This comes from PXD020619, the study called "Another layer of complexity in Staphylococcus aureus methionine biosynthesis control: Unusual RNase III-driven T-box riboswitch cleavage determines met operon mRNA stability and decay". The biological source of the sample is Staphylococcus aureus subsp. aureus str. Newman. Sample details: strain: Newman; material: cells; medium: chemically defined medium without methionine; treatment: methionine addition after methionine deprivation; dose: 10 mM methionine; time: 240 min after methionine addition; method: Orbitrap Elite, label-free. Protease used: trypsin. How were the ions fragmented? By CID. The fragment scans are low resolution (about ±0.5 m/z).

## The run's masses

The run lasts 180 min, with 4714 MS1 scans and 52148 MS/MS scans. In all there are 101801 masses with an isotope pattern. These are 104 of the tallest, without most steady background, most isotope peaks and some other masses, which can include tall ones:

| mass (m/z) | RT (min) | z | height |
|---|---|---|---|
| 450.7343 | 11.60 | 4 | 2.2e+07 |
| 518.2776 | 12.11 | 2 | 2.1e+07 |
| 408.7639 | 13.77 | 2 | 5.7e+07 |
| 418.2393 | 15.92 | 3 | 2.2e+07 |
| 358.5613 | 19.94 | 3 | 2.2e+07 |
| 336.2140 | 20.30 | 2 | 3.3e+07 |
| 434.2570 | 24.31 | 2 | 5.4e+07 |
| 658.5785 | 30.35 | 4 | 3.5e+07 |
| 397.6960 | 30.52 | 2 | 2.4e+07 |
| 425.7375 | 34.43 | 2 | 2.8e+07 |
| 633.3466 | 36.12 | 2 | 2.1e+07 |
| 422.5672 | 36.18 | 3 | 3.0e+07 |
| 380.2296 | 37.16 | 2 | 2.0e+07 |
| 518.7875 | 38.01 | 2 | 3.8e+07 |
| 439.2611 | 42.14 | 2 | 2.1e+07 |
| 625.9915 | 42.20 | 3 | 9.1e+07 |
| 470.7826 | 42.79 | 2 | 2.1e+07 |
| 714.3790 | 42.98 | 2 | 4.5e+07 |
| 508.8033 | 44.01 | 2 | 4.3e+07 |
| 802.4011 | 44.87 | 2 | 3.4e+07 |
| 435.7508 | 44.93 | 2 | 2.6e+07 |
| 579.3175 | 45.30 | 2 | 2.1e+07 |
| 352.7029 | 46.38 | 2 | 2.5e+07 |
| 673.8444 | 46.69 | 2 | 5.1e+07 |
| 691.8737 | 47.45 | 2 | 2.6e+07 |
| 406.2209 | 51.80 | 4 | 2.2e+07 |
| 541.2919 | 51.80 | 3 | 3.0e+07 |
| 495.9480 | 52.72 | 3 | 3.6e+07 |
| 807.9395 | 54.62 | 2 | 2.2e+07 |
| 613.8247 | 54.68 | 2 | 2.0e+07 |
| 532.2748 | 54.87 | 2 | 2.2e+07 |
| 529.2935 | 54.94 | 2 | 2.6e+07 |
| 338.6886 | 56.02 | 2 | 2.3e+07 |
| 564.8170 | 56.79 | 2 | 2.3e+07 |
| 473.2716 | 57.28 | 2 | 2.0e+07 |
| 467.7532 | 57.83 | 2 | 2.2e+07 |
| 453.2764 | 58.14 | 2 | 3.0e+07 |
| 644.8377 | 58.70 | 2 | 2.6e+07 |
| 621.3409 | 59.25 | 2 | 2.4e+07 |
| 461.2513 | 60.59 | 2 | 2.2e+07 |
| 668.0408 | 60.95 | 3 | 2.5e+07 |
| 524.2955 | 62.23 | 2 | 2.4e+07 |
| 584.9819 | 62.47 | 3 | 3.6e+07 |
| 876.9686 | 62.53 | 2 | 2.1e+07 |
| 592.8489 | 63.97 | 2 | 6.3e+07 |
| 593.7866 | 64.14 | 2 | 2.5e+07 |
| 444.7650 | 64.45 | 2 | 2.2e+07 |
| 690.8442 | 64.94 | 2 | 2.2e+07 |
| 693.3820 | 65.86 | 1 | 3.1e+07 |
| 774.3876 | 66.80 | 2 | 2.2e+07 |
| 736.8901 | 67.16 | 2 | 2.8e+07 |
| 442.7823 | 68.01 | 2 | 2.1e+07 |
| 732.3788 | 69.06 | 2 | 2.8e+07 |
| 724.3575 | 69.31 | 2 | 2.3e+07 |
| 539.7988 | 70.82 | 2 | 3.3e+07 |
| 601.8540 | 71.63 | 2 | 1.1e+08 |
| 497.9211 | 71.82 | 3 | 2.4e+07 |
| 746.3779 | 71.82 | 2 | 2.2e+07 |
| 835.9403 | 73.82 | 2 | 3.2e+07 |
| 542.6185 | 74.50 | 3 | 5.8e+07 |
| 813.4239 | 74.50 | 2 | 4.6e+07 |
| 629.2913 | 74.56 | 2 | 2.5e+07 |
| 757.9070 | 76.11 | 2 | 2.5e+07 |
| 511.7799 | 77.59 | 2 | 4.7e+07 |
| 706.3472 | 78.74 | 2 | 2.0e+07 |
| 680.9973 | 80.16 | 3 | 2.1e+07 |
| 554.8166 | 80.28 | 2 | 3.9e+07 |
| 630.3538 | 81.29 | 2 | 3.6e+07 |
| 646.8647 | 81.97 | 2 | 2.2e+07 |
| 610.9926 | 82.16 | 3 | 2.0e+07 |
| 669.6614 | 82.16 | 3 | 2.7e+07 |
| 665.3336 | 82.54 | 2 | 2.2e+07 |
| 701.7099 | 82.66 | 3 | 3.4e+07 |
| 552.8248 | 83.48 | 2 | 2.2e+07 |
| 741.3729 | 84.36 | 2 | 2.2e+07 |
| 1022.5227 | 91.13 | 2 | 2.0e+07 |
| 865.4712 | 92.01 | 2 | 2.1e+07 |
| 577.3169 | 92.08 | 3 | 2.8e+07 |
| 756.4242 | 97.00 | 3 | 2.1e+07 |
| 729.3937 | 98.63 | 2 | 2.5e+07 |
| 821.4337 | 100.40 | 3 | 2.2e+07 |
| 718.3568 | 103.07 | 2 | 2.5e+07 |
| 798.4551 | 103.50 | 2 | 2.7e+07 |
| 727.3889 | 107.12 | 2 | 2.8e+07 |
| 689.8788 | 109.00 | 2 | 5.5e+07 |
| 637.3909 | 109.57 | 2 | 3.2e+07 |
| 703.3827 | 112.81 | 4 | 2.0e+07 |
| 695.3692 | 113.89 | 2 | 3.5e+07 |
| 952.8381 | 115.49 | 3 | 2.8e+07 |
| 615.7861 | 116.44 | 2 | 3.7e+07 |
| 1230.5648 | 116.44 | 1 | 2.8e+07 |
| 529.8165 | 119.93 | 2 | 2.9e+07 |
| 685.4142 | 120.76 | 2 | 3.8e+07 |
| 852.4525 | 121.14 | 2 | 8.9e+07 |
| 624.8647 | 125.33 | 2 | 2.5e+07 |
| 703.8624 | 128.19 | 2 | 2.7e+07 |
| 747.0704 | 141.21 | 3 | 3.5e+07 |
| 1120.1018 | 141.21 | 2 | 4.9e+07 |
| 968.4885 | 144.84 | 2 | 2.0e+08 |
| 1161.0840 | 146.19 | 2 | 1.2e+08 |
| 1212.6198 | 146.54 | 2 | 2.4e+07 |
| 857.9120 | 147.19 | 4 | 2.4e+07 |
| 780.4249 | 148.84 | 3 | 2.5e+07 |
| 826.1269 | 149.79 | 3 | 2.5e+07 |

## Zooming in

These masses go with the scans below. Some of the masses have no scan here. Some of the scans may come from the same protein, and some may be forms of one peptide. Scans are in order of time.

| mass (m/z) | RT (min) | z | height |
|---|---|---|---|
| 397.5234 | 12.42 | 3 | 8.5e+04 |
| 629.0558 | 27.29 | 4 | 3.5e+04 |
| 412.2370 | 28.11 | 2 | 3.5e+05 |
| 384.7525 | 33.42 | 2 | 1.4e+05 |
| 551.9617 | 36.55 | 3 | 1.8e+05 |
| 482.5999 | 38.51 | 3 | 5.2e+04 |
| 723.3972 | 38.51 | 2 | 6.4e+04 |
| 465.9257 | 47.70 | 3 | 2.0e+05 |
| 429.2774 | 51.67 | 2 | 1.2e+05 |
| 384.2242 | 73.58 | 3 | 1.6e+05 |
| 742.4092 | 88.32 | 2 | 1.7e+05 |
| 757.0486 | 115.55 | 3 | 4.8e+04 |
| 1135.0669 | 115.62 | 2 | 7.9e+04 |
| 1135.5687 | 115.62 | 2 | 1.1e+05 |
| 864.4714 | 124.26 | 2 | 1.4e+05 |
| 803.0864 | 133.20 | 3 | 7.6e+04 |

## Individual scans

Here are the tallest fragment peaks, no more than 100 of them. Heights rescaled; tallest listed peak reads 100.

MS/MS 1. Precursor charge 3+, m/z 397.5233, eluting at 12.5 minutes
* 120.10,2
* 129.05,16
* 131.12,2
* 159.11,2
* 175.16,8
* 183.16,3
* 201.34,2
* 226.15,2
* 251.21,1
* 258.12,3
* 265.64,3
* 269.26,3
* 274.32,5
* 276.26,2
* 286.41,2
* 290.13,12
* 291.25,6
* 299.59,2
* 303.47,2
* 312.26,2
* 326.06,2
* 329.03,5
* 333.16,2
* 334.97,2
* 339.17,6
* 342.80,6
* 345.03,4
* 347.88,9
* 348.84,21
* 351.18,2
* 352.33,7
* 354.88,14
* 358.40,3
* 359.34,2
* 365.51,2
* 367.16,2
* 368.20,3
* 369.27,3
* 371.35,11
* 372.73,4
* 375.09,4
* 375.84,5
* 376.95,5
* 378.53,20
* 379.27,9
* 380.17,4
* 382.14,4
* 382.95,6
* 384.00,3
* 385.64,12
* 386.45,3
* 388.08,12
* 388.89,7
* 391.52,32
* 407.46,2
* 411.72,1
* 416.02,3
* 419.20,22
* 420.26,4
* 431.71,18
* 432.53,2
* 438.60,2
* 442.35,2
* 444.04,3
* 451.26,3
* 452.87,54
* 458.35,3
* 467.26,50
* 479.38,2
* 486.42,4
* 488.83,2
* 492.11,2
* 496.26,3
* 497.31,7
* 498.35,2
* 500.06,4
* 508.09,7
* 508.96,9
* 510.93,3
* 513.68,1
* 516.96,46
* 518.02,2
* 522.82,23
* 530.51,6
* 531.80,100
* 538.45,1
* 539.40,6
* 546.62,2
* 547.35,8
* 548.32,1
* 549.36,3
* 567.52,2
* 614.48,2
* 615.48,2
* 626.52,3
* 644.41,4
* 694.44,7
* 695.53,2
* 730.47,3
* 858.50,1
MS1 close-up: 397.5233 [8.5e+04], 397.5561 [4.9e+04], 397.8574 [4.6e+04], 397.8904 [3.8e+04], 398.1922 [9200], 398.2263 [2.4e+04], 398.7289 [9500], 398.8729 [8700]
Labelled peaks: y1 +R at 175.16, y4 +YAS at 496.26, y8^2+ at 431.71, y9^2+ +A at 467.26, y10^2+ +E at 531.80, y10^3+ at 354.88, y11^3+ +A at 378.53, b2 +GA at 129.05, b3 +E at 258.12, b4 +A at 329.03, b11^2+ at 508.96, y7-H2O^2+ at 379.27, y10-H2O^2+ at 522.82, y7^2+ or a5 at 388.08, parent-H2O^3+ at 391.52
Suggested sequence: GAEASAHAYASR
Reliability: near certain

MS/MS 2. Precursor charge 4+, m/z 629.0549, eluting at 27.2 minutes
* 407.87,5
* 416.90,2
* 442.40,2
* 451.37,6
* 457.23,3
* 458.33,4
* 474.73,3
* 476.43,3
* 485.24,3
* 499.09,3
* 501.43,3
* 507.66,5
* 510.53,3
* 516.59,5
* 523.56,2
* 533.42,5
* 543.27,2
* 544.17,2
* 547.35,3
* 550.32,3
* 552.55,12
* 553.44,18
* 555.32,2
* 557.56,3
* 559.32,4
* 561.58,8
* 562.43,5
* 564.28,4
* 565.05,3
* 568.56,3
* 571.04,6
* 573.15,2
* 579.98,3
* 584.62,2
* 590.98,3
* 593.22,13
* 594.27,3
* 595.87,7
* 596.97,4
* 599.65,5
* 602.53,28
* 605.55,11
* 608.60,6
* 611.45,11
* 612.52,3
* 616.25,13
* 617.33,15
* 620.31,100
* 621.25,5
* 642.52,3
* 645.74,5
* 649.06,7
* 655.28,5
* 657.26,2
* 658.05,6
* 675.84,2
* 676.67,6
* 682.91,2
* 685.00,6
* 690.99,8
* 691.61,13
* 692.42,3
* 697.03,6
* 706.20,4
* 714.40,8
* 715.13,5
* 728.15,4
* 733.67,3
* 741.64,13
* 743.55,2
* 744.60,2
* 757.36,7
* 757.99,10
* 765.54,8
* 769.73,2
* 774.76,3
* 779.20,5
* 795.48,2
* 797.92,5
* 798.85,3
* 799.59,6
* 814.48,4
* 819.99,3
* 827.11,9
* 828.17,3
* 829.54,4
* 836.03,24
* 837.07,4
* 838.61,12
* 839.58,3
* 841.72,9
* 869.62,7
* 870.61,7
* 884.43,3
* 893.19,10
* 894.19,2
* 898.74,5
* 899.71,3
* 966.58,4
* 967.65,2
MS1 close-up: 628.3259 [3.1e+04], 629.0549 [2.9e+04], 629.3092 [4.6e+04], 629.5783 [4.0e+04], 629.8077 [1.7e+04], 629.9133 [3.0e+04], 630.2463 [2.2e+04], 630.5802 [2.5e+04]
Labelled peaks: y4 at 476.43, y5 +G at 533.42, y6 +S at 620.31, y7 +A at 691.61, y9 +QF at 966.58, y10^2+ +H at 552.55, y13^2+ +IQH at 741.64, y15^2+ +SL at 841.72, y15^3+ at 561.58, b13-H2O^2+ at 765.54, y8 or b14^2+ at 838.61, y6 isotope at 621.25, y7 isotope at 692.42
Suggested sequence: ENAQHHDSLIQHHQFASGTSIR
Reliability: near certain

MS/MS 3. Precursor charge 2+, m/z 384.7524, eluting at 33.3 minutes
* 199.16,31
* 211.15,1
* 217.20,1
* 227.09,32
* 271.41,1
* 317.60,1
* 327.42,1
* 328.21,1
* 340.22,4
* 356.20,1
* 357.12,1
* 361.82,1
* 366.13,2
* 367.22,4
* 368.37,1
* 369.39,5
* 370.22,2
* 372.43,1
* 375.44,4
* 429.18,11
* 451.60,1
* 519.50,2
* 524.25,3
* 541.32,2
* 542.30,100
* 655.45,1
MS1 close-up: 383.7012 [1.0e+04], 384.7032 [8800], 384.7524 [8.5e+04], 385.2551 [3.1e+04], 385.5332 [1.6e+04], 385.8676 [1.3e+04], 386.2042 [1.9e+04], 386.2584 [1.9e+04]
Labelled peaks: y4 at 429.18, y5 +I at 542.30, b2 +LI at 227.09, b3 +I at 340.22, y5-H2O at 524.25, a2 at 199.16, a4 at 369.39
Suggested sequence: LIIGQPK
Reliability: near certain

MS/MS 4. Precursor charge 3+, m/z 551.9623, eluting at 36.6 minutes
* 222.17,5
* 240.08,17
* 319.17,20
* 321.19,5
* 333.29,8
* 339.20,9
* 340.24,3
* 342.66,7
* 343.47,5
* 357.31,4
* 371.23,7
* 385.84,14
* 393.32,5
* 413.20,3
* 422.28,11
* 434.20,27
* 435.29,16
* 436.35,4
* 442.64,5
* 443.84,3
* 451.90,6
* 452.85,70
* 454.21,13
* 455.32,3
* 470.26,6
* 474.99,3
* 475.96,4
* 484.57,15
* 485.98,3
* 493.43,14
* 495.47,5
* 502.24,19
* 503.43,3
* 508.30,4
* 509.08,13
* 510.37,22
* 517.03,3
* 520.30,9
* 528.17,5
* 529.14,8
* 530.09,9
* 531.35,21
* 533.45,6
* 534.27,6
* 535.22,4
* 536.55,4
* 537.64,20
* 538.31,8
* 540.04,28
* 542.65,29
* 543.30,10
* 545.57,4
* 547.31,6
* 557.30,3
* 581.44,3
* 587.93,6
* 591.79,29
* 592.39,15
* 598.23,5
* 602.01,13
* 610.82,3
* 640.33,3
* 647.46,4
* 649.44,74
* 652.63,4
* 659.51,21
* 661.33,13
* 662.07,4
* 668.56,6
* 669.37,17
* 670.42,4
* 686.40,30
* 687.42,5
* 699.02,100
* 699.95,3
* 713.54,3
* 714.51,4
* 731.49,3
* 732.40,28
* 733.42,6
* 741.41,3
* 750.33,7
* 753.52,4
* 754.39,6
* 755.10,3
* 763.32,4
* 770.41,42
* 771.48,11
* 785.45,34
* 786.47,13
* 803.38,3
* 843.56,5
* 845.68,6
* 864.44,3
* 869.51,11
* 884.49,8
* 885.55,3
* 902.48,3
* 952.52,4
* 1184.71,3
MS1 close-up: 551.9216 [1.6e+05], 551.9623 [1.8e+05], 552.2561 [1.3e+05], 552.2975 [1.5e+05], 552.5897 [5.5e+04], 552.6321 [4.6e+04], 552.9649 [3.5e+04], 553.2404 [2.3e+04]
Labelled peaks: y2 +WK at 333.29, y3 +H at 470.26, y4 +Q at 598.23, y5 +A at 669.37, y6 +T at 770.41, y7 +V at 869.51, b5 at 557.30, b6 +E at 686.40, b7 +V at 785.45, b7^2+ at 393.32, b8 +V at 884.49, b9^2+ +T at 493.43, b10^2+ +A at 529.14, b11 +Q at 1184.71, b12^2+ +H at 661.33, a3 at 371.23, y6^2+ or y10^3+ at 385.84, b9-H2O^2+ or y8^2+ at 484.57, y5 isotope at 670.42, b6 isotope at 687.42, y6 isotope at 771.48, b7 isotope at 786.47, b8 isotope at 885.55
Suggested sequence: RIETGEVVTAQHWK
Reliability: near certain

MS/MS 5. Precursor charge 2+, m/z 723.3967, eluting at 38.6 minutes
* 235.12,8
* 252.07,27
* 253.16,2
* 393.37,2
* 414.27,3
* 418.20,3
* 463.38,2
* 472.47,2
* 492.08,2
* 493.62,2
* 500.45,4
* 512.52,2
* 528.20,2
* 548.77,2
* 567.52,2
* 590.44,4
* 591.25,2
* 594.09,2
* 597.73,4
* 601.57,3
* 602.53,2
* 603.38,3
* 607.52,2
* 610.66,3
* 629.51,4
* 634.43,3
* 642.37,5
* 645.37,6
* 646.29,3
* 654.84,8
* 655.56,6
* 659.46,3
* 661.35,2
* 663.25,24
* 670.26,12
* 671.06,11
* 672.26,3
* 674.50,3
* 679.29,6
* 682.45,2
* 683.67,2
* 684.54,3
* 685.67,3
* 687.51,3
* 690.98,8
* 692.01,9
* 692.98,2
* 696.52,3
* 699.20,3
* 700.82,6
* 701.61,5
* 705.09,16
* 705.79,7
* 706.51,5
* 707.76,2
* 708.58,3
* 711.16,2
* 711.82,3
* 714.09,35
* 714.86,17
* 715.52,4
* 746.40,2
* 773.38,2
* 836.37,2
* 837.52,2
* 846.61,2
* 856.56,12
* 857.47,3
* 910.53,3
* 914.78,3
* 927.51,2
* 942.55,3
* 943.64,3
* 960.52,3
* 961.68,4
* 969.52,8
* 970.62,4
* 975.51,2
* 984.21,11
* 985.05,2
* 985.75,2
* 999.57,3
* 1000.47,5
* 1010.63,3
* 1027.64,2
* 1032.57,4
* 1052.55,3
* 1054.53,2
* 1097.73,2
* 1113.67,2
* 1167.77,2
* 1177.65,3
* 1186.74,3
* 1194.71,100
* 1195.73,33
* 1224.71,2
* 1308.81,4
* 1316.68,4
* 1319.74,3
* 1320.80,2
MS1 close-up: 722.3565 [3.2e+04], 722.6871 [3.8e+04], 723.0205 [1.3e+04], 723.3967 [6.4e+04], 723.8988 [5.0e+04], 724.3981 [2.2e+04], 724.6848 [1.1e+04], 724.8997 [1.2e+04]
Labelled peaks: y4 at 414.27, y6 +NN at 642.37, y8 +TI at 856.56, y9 +I at 969.52, y11 +PQ at 1194.71, y12 +N at 1308.81, y12^2+ at 654.84, b2 +HN at 252.07, b9 at 1032.57, y11-NH3 at 1177.65, b2-NH3 at 235.12, a6 at 663.25, parent-H2O^2+ at 714.09, y8 isotope at 857.47, y9 isotope at 970.62, y11 isotope at 1195.73
Suggested sequence: HNPQITINNPGIK
Reliability: near certain

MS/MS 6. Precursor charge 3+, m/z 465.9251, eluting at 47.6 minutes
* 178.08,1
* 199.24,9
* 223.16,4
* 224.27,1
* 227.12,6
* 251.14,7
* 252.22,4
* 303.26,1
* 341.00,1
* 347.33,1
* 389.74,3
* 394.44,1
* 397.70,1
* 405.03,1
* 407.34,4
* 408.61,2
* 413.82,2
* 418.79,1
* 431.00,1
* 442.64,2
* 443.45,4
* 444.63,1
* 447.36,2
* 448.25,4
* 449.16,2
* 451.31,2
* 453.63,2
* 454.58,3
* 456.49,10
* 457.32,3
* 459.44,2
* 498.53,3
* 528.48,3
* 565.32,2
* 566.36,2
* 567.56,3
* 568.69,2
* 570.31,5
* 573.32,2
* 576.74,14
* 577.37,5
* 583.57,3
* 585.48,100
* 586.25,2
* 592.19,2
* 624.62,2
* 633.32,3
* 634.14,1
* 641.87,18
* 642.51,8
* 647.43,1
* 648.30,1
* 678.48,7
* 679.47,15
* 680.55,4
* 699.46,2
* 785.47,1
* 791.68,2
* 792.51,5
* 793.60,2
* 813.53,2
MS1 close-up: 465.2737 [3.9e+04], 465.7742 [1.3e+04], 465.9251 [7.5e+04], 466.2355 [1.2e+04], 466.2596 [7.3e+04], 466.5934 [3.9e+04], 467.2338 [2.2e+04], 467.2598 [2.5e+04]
Labelled peaks: y4 at 570.31, y8^2+ at 528.48, y9^2+ +N at 585.48, y10^2+ +L at 641.87, b2 +LL at 227.12, b5 +NNK at 583.57, b5-H2O at 565.32, b6-H2O at 679.47, a2 at 199.24, y9-H2O^2+ or y9-NH3^2+ at 576.74, b6-H2O isotope at 680.55
Suggested sequence: LLNNKNEYFIK
Reliability: near certain

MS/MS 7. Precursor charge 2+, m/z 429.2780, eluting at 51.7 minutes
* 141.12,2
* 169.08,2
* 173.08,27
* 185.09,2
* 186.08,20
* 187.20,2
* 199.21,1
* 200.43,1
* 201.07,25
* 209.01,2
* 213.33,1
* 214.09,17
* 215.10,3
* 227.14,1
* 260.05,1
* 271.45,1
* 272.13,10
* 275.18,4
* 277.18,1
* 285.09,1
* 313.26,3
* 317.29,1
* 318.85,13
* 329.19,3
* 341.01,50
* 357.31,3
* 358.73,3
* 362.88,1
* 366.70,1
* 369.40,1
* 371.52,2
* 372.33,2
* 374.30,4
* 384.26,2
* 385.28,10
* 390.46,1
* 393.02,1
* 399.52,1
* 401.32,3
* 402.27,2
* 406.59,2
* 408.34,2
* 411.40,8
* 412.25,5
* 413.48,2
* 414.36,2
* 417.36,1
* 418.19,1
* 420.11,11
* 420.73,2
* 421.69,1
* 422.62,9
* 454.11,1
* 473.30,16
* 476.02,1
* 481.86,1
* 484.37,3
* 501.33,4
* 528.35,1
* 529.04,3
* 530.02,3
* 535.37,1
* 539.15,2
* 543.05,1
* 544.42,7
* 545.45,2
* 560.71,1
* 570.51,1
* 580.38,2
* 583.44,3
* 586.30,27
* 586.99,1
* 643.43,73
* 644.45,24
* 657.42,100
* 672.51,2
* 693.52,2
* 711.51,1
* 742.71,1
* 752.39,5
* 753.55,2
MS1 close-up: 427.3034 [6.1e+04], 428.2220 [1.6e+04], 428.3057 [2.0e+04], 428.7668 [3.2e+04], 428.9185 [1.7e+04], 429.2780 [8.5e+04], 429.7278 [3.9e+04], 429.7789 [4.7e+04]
Labelled peaks: y3 +GAK at 275.18, y4 +V at 374.30, y5 +V at 473.30, y6 +I at 586.30, y7 +A at 657.42, y7^2+ at 329.19, b2 +SL at 201.07, b3 +A at 272.13, b4 +I at 385.28, b5 +V at 484.37, b6 +V at 583.44, b8-H2O at 693.52, a2 at 173.08, parent-H2O^2+ at 420.11
Suggested sequence: SLAIVVGAK
Reliability: near certain

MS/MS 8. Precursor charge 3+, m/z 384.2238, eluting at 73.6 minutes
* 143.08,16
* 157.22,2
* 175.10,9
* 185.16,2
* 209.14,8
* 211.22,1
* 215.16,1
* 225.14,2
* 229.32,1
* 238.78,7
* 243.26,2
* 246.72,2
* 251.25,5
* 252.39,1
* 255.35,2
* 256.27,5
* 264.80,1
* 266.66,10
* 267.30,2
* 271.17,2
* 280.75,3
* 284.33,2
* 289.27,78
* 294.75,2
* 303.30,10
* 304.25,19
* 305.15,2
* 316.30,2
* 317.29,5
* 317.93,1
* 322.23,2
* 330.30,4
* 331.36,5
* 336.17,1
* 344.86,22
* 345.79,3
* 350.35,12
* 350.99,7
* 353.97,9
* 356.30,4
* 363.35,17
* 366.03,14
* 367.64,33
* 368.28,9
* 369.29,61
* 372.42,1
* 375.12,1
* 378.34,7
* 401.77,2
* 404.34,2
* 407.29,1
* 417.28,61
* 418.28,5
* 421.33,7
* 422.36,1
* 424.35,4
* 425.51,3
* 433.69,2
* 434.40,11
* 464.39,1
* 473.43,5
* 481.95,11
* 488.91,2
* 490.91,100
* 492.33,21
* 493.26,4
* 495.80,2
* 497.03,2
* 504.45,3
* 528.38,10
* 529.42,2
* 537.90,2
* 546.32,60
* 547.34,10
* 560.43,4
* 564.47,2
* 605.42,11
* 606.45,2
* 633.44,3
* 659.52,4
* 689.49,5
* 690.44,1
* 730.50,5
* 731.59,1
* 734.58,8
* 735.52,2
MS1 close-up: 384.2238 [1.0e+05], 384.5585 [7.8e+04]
Labelled peaks: -
Suggested sequence: unknown

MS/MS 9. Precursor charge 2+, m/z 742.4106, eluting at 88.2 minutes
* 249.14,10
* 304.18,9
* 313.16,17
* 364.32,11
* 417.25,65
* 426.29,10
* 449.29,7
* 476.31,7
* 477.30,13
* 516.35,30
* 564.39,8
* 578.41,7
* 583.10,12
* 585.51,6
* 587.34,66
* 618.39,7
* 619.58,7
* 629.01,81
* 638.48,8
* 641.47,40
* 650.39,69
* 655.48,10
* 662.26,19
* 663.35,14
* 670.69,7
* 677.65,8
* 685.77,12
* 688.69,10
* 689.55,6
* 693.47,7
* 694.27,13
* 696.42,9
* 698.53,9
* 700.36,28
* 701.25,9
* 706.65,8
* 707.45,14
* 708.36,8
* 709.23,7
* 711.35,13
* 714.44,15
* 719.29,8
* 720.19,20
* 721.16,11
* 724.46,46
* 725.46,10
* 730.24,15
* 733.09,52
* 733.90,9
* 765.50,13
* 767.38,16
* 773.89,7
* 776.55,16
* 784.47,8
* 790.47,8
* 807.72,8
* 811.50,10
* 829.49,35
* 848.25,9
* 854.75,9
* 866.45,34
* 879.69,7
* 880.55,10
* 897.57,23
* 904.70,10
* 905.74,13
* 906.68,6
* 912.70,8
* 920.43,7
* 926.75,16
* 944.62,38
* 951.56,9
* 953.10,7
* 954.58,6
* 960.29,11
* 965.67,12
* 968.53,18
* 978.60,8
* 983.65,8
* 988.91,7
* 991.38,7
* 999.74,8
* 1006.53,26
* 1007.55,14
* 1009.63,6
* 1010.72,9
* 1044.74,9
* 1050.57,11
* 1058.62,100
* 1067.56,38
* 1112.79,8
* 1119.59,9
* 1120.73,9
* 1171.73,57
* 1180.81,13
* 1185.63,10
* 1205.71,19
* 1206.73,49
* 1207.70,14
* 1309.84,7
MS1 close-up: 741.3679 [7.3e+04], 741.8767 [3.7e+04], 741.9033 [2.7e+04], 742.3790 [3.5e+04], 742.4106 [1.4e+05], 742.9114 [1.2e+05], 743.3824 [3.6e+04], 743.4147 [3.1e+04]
Labelled peaks: y2 +ER at 304.18, y3 +I at 417.25, y4 +V at 516.35, y5 +A at 587.34, y6 +I at 700.36, y7 +E at 829.49, y8 +D at 944.62, y9 +N at 1058.62, y10 +I at 1171.73, y11^2+ +Q at 650.39, b3 +LAQ at 313.16, b4 +I at 426.29, b6 +ND at 655.48, b7 +E at 784.47, b8 +I at 897.57, b9 +A at 968.53, b10 +V at 1067.56, b11 +I at 1180.81, b12 +E at 1309.84, y7-H2O at 811.50, b7-NH3 at 767.38, b8-NH3 at 880.55, b9-NH3 at 951.56, b10-NH3 at 1050.57, parent-H2O^2+ at 733.09, y6 isotope at 701.25
Suggested sequence: LAQINDEIAVIER
Reliability: near certain

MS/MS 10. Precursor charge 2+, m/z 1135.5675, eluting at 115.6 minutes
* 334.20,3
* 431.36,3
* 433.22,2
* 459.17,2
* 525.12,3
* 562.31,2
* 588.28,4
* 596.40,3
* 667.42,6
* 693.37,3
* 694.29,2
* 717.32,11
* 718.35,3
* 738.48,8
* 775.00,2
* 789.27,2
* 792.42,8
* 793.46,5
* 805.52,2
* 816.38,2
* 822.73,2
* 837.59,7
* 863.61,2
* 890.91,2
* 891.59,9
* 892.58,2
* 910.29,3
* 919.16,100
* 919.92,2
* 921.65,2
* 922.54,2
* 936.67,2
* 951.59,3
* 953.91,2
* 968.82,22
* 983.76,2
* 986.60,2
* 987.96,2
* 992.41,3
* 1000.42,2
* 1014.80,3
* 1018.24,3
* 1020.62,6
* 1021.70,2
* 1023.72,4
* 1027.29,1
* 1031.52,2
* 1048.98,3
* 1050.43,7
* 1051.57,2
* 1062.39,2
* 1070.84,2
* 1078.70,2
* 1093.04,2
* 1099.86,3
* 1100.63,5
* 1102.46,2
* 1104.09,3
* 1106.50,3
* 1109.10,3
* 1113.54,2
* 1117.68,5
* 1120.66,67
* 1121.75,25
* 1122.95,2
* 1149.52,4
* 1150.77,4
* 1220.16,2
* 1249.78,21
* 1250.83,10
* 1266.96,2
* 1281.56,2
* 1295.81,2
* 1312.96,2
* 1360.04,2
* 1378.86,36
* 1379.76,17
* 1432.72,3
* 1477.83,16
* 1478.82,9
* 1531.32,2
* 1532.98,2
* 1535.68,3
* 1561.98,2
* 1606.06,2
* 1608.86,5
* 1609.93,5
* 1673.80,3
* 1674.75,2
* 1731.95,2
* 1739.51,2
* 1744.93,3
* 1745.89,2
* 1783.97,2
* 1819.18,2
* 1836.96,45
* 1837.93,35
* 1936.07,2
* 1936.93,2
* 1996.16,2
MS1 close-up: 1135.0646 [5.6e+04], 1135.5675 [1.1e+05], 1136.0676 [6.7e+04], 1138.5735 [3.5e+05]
Labelled peaks: y6 at 596.40, y7 +A at 667.42, y8 +A at 738.48, y9 +V at 837.59, y11 +SV at 1023.72, y12 +P at 1120.66, y13 +E at 1249.78, y14 +E at 1378.86, y15 +V at 1477.83, y16 +M at 1608.86, y18 +PM at 1836.96, y18^2+ at 919.16, y19^2+ +V at 968.82, y20^2+ +V at 1018.24, y21^2+ +Y at 1099.86, b3 +AYV at 334.20, b7 at 792.42, b8 +V at 891.59, b9 +E at 1020.62, b10 +E at 1149.52, b13 +PSV at 1432.72, b16 +VAA at 1673.80, b17 +A at 1744.93, b7 isotope at 793.46, b8 isotope at 892.58, b9 isotope at 1021.70, y12 isotope at 1121.75, y13 isotope at 1250.83, y14 isotope at 1379.76, y15 isotope at 1478.82, y16 isotope at 1609.93, b16 isotope at 1674.75, b17 isotope at 1745.89, y18 isotope at 1837.93
Suggested sequence: AYVVPMMVEEPSVVAAASYGAK via the M+1 peak
Reliability: near certain

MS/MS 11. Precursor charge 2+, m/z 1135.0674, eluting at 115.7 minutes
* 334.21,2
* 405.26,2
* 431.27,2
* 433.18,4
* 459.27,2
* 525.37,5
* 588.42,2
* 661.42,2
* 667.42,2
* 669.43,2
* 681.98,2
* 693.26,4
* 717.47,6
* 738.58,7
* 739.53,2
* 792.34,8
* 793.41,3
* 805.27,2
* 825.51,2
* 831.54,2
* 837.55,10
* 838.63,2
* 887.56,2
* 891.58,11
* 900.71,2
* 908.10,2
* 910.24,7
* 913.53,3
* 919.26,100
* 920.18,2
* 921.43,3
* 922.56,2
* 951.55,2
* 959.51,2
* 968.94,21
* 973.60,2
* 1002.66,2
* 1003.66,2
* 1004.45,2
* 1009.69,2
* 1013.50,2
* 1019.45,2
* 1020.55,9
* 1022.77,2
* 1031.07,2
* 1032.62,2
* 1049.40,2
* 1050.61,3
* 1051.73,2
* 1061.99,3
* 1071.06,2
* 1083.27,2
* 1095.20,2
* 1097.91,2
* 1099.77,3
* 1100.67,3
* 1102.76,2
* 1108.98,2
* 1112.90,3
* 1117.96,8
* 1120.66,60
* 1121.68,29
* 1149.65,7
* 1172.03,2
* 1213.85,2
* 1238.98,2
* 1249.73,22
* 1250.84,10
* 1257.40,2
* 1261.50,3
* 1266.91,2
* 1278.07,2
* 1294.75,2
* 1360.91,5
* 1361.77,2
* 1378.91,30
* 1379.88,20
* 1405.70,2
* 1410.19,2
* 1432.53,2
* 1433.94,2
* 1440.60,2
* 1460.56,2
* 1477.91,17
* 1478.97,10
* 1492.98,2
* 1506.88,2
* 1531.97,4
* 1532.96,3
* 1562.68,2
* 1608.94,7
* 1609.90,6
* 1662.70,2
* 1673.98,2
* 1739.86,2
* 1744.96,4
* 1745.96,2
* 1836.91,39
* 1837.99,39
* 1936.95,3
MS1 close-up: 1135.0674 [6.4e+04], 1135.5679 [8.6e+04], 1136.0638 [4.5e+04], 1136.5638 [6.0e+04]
Labelled peaks: y5 at 525.37, y7 +AA at 667.42, y8 +A at 738.58, y9 +V at 837.55, y12 +PSV at 1120.66, y13 +E at 1249.73, y14 +E at 1378.91, y15 +V at 1477.91, y16 +M at 1608.94, y18 +PM at 1836.91, y18^2+ at 919.26, y19^2+ +V at 968.94, y21^2+ +YV at 1099.77, b3 +AYV at 334.21, b7 at 792.34, b8 +V at 891.58, b9 +E at 1020.55, b10 +E at 1149.65, b14 at 1531.97, b17 +AAA at 1744.96, y14-H2O at 1360.91, y8 isotope at 739.53, b7 isotope at 793.41, y9 isotope at 838.63, y13 isotope at 1250.84, y14 isotope at 1379.88, y15 isotope at 1478.97, b14 isotope at 1532.96, y16 isotope at 1609.90, b17 isotope at 1745.96, y18 isotope at 1837.99
Suggested sequence: AYVVPMMVEEPSVVAAASYGAK
Reliability: near certain

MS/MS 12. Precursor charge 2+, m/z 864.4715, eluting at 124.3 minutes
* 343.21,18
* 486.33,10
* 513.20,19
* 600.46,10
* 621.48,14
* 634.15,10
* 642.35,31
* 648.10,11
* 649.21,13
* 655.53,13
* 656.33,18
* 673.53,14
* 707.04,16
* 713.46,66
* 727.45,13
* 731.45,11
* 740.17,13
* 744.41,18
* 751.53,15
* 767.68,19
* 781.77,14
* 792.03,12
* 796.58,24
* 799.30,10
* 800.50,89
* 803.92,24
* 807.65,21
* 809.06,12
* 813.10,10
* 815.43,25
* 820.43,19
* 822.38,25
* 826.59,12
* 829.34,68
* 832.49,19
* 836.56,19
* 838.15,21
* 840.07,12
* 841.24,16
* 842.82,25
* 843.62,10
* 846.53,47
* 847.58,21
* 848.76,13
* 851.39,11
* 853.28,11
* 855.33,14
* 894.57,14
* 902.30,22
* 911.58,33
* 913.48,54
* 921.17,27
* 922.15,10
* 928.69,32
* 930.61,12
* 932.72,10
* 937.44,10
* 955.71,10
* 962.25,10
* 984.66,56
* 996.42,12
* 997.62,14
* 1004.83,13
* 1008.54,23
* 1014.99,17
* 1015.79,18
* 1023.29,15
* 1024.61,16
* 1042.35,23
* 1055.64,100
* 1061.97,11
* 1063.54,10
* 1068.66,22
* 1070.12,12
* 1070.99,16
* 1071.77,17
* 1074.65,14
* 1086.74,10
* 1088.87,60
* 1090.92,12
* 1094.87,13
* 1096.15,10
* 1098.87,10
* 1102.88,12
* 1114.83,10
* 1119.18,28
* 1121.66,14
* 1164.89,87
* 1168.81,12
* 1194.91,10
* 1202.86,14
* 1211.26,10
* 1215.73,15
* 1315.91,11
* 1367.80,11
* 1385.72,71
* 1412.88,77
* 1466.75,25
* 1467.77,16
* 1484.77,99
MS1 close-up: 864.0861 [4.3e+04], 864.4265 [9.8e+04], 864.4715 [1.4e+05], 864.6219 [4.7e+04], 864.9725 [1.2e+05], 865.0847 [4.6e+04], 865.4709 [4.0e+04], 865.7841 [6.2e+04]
Labelled peaks: y3 +VPK at 343.21, y6 +EGI at 642.35, y7 +A at 713.46, y8 +S at 800.50, y9 +L at 913.48, y10 +A at 984.66, y11 +A at 1055.64, y12 +I at 1168.81, y13 +F at 1315.91, y14 +P at 1412.88, y14^2+ at 707.04, y16^2+ +SN at 807.65, b7 at 744.41, b8 +A at 815.43, b14 at 1385.72, b15 +V at 1484.77, b6-NH3 at 656.33, b7-NH3 at 727.45, b10-H2O at 997.62, b11-H2O at 1068.66, b14-H2O at 1367.80, b15-H2O at 1466.75
Suggested sequence: NSNPFIAALSAEGIVPK
Reliability: near certain

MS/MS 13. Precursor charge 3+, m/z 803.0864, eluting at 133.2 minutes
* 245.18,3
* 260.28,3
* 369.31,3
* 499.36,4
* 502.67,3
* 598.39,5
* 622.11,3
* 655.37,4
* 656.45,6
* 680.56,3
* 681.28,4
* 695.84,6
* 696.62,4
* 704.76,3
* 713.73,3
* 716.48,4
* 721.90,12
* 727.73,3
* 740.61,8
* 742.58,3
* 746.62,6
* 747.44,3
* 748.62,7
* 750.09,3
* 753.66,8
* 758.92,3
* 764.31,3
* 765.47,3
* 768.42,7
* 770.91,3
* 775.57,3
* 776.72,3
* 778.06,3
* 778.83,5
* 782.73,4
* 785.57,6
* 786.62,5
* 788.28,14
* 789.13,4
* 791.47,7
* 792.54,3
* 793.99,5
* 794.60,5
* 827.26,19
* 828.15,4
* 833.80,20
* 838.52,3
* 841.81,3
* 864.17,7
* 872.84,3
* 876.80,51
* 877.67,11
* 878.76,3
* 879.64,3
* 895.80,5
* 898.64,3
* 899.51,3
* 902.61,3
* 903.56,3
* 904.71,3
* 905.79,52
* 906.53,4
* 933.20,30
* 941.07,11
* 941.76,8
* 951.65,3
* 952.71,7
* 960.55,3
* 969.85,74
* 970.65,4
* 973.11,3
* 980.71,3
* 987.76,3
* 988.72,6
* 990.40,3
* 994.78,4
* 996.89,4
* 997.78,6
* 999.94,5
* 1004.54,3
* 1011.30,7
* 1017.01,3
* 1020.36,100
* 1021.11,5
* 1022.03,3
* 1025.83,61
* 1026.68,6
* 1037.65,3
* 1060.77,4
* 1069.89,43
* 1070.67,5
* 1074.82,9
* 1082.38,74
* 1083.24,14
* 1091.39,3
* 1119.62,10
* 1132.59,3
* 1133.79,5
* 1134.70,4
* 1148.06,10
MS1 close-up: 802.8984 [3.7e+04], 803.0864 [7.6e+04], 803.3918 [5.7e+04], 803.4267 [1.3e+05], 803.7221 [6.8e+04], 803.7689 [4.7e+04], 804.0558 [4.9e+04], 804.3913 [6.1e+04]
Labelled peaks: y2 +IK at 260.28, y8 at 903.56, y9 +T at 1004.54, y10 +D at 1119.62, y15^2+ at 827.26, y16^2+ +V at 876.80, y17^2+ +I at 933.20, y19^2+ +GQ at 1025.83, y20^2+ +I at 1082.38, y20^3+ at 721.90, y21^2+ +M at 1148.06, b2 +IM at 245.18, b6 at 656.45, b8 +VF at 902.61, b20^2+ at 1074.82
Suggested sequence: IMIGQIVFDGVDDTEKLSADIK
Reliability: near certain

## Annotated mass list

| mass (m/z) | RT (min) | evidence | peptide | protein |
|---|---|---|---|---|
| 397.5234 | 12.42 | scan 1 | GAEASAHAYASR | mvaA |
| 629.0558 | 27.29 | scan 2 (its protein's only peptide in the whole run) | ENAQHHDSLIQHHQFASGTSIR | tmcAL (rests on one peptide) |
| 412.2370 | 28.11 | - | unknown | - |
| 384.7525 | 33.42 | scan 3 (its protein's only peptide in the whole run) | LIIGQPK | Uncharacterized protein (A0A0H3KEW6) (rests on one peptide) |
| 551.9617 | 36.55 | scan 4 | RIETGEVVTAQHWK | Aminoglycoside phosphotransferase domain-containing protein (A0A0H3KDD1) |
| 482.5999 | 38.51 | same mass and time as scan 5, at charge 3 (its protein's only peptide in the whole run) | HNPQITINNPGIK | Uncharacterized protein (A0A0H3K848) (rests on one peptide) |
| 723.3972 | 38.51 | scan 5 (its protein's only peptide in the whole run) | HNPQITINNPGIK | Uncharacterized protein (A0A0H3K848) (rests on one peptide) |
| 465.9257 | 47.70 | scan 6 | LLNNKNEYFIK | Uncharacterized protein (A0A0H3K8S8) |
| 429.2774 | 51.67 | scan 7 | SLAIVVGAK | mvaA |
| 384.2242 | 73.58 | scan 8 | unknown | - |
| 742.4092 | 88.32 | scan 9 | LAQINDEIAVIER | Uncharacterized protein (A0A0H3K8S8) |
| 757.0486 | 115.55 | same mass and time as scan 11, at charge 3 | AYVVPMMVEEPSVVAAASYGAK | mvaA |
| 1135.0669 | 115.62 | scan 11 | AYVVPMMVEEPSVVAAASYGAK | mvaA |
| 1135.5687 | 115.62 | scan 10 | AYVVPMMVEEPSVVAAASYGAK via the M+1 peak | mvaA |
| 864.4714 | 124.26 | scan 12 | NSNPFIAALSAEGIVPK | Aminoglycoside phosphotransferase domain-containing protein (A0A0H3KDD1) |
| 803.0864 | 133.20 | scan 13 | IMIGQIVFDGVDDTEKLSADIK | mvaA |

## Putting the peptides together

- Scans 1, 7, 10, 11 and 13: 4 peptides of 3-hydroxy-3-methylglutaryl coenzyme A reductase (mvaA, A0A0H3KAM7). These scans cover residues 72-93, 109-130, 282-293 and 385-393 of its 425 residues.
- Scans 4 and 12: 2 peptides of Aminoglycoside phosphotransferase domain-containing protein (NWMN_1642, A0A0H3KDD1). These scans cover residues 36-52 and 58-71 of its 263 residues.
- Scans 6 and 9: 2 peptides of Uncharacterized protein (NWMN_1463, A0A0H3K8S8). These scans cover residues 176-186 and 211-223 of its 225 residues.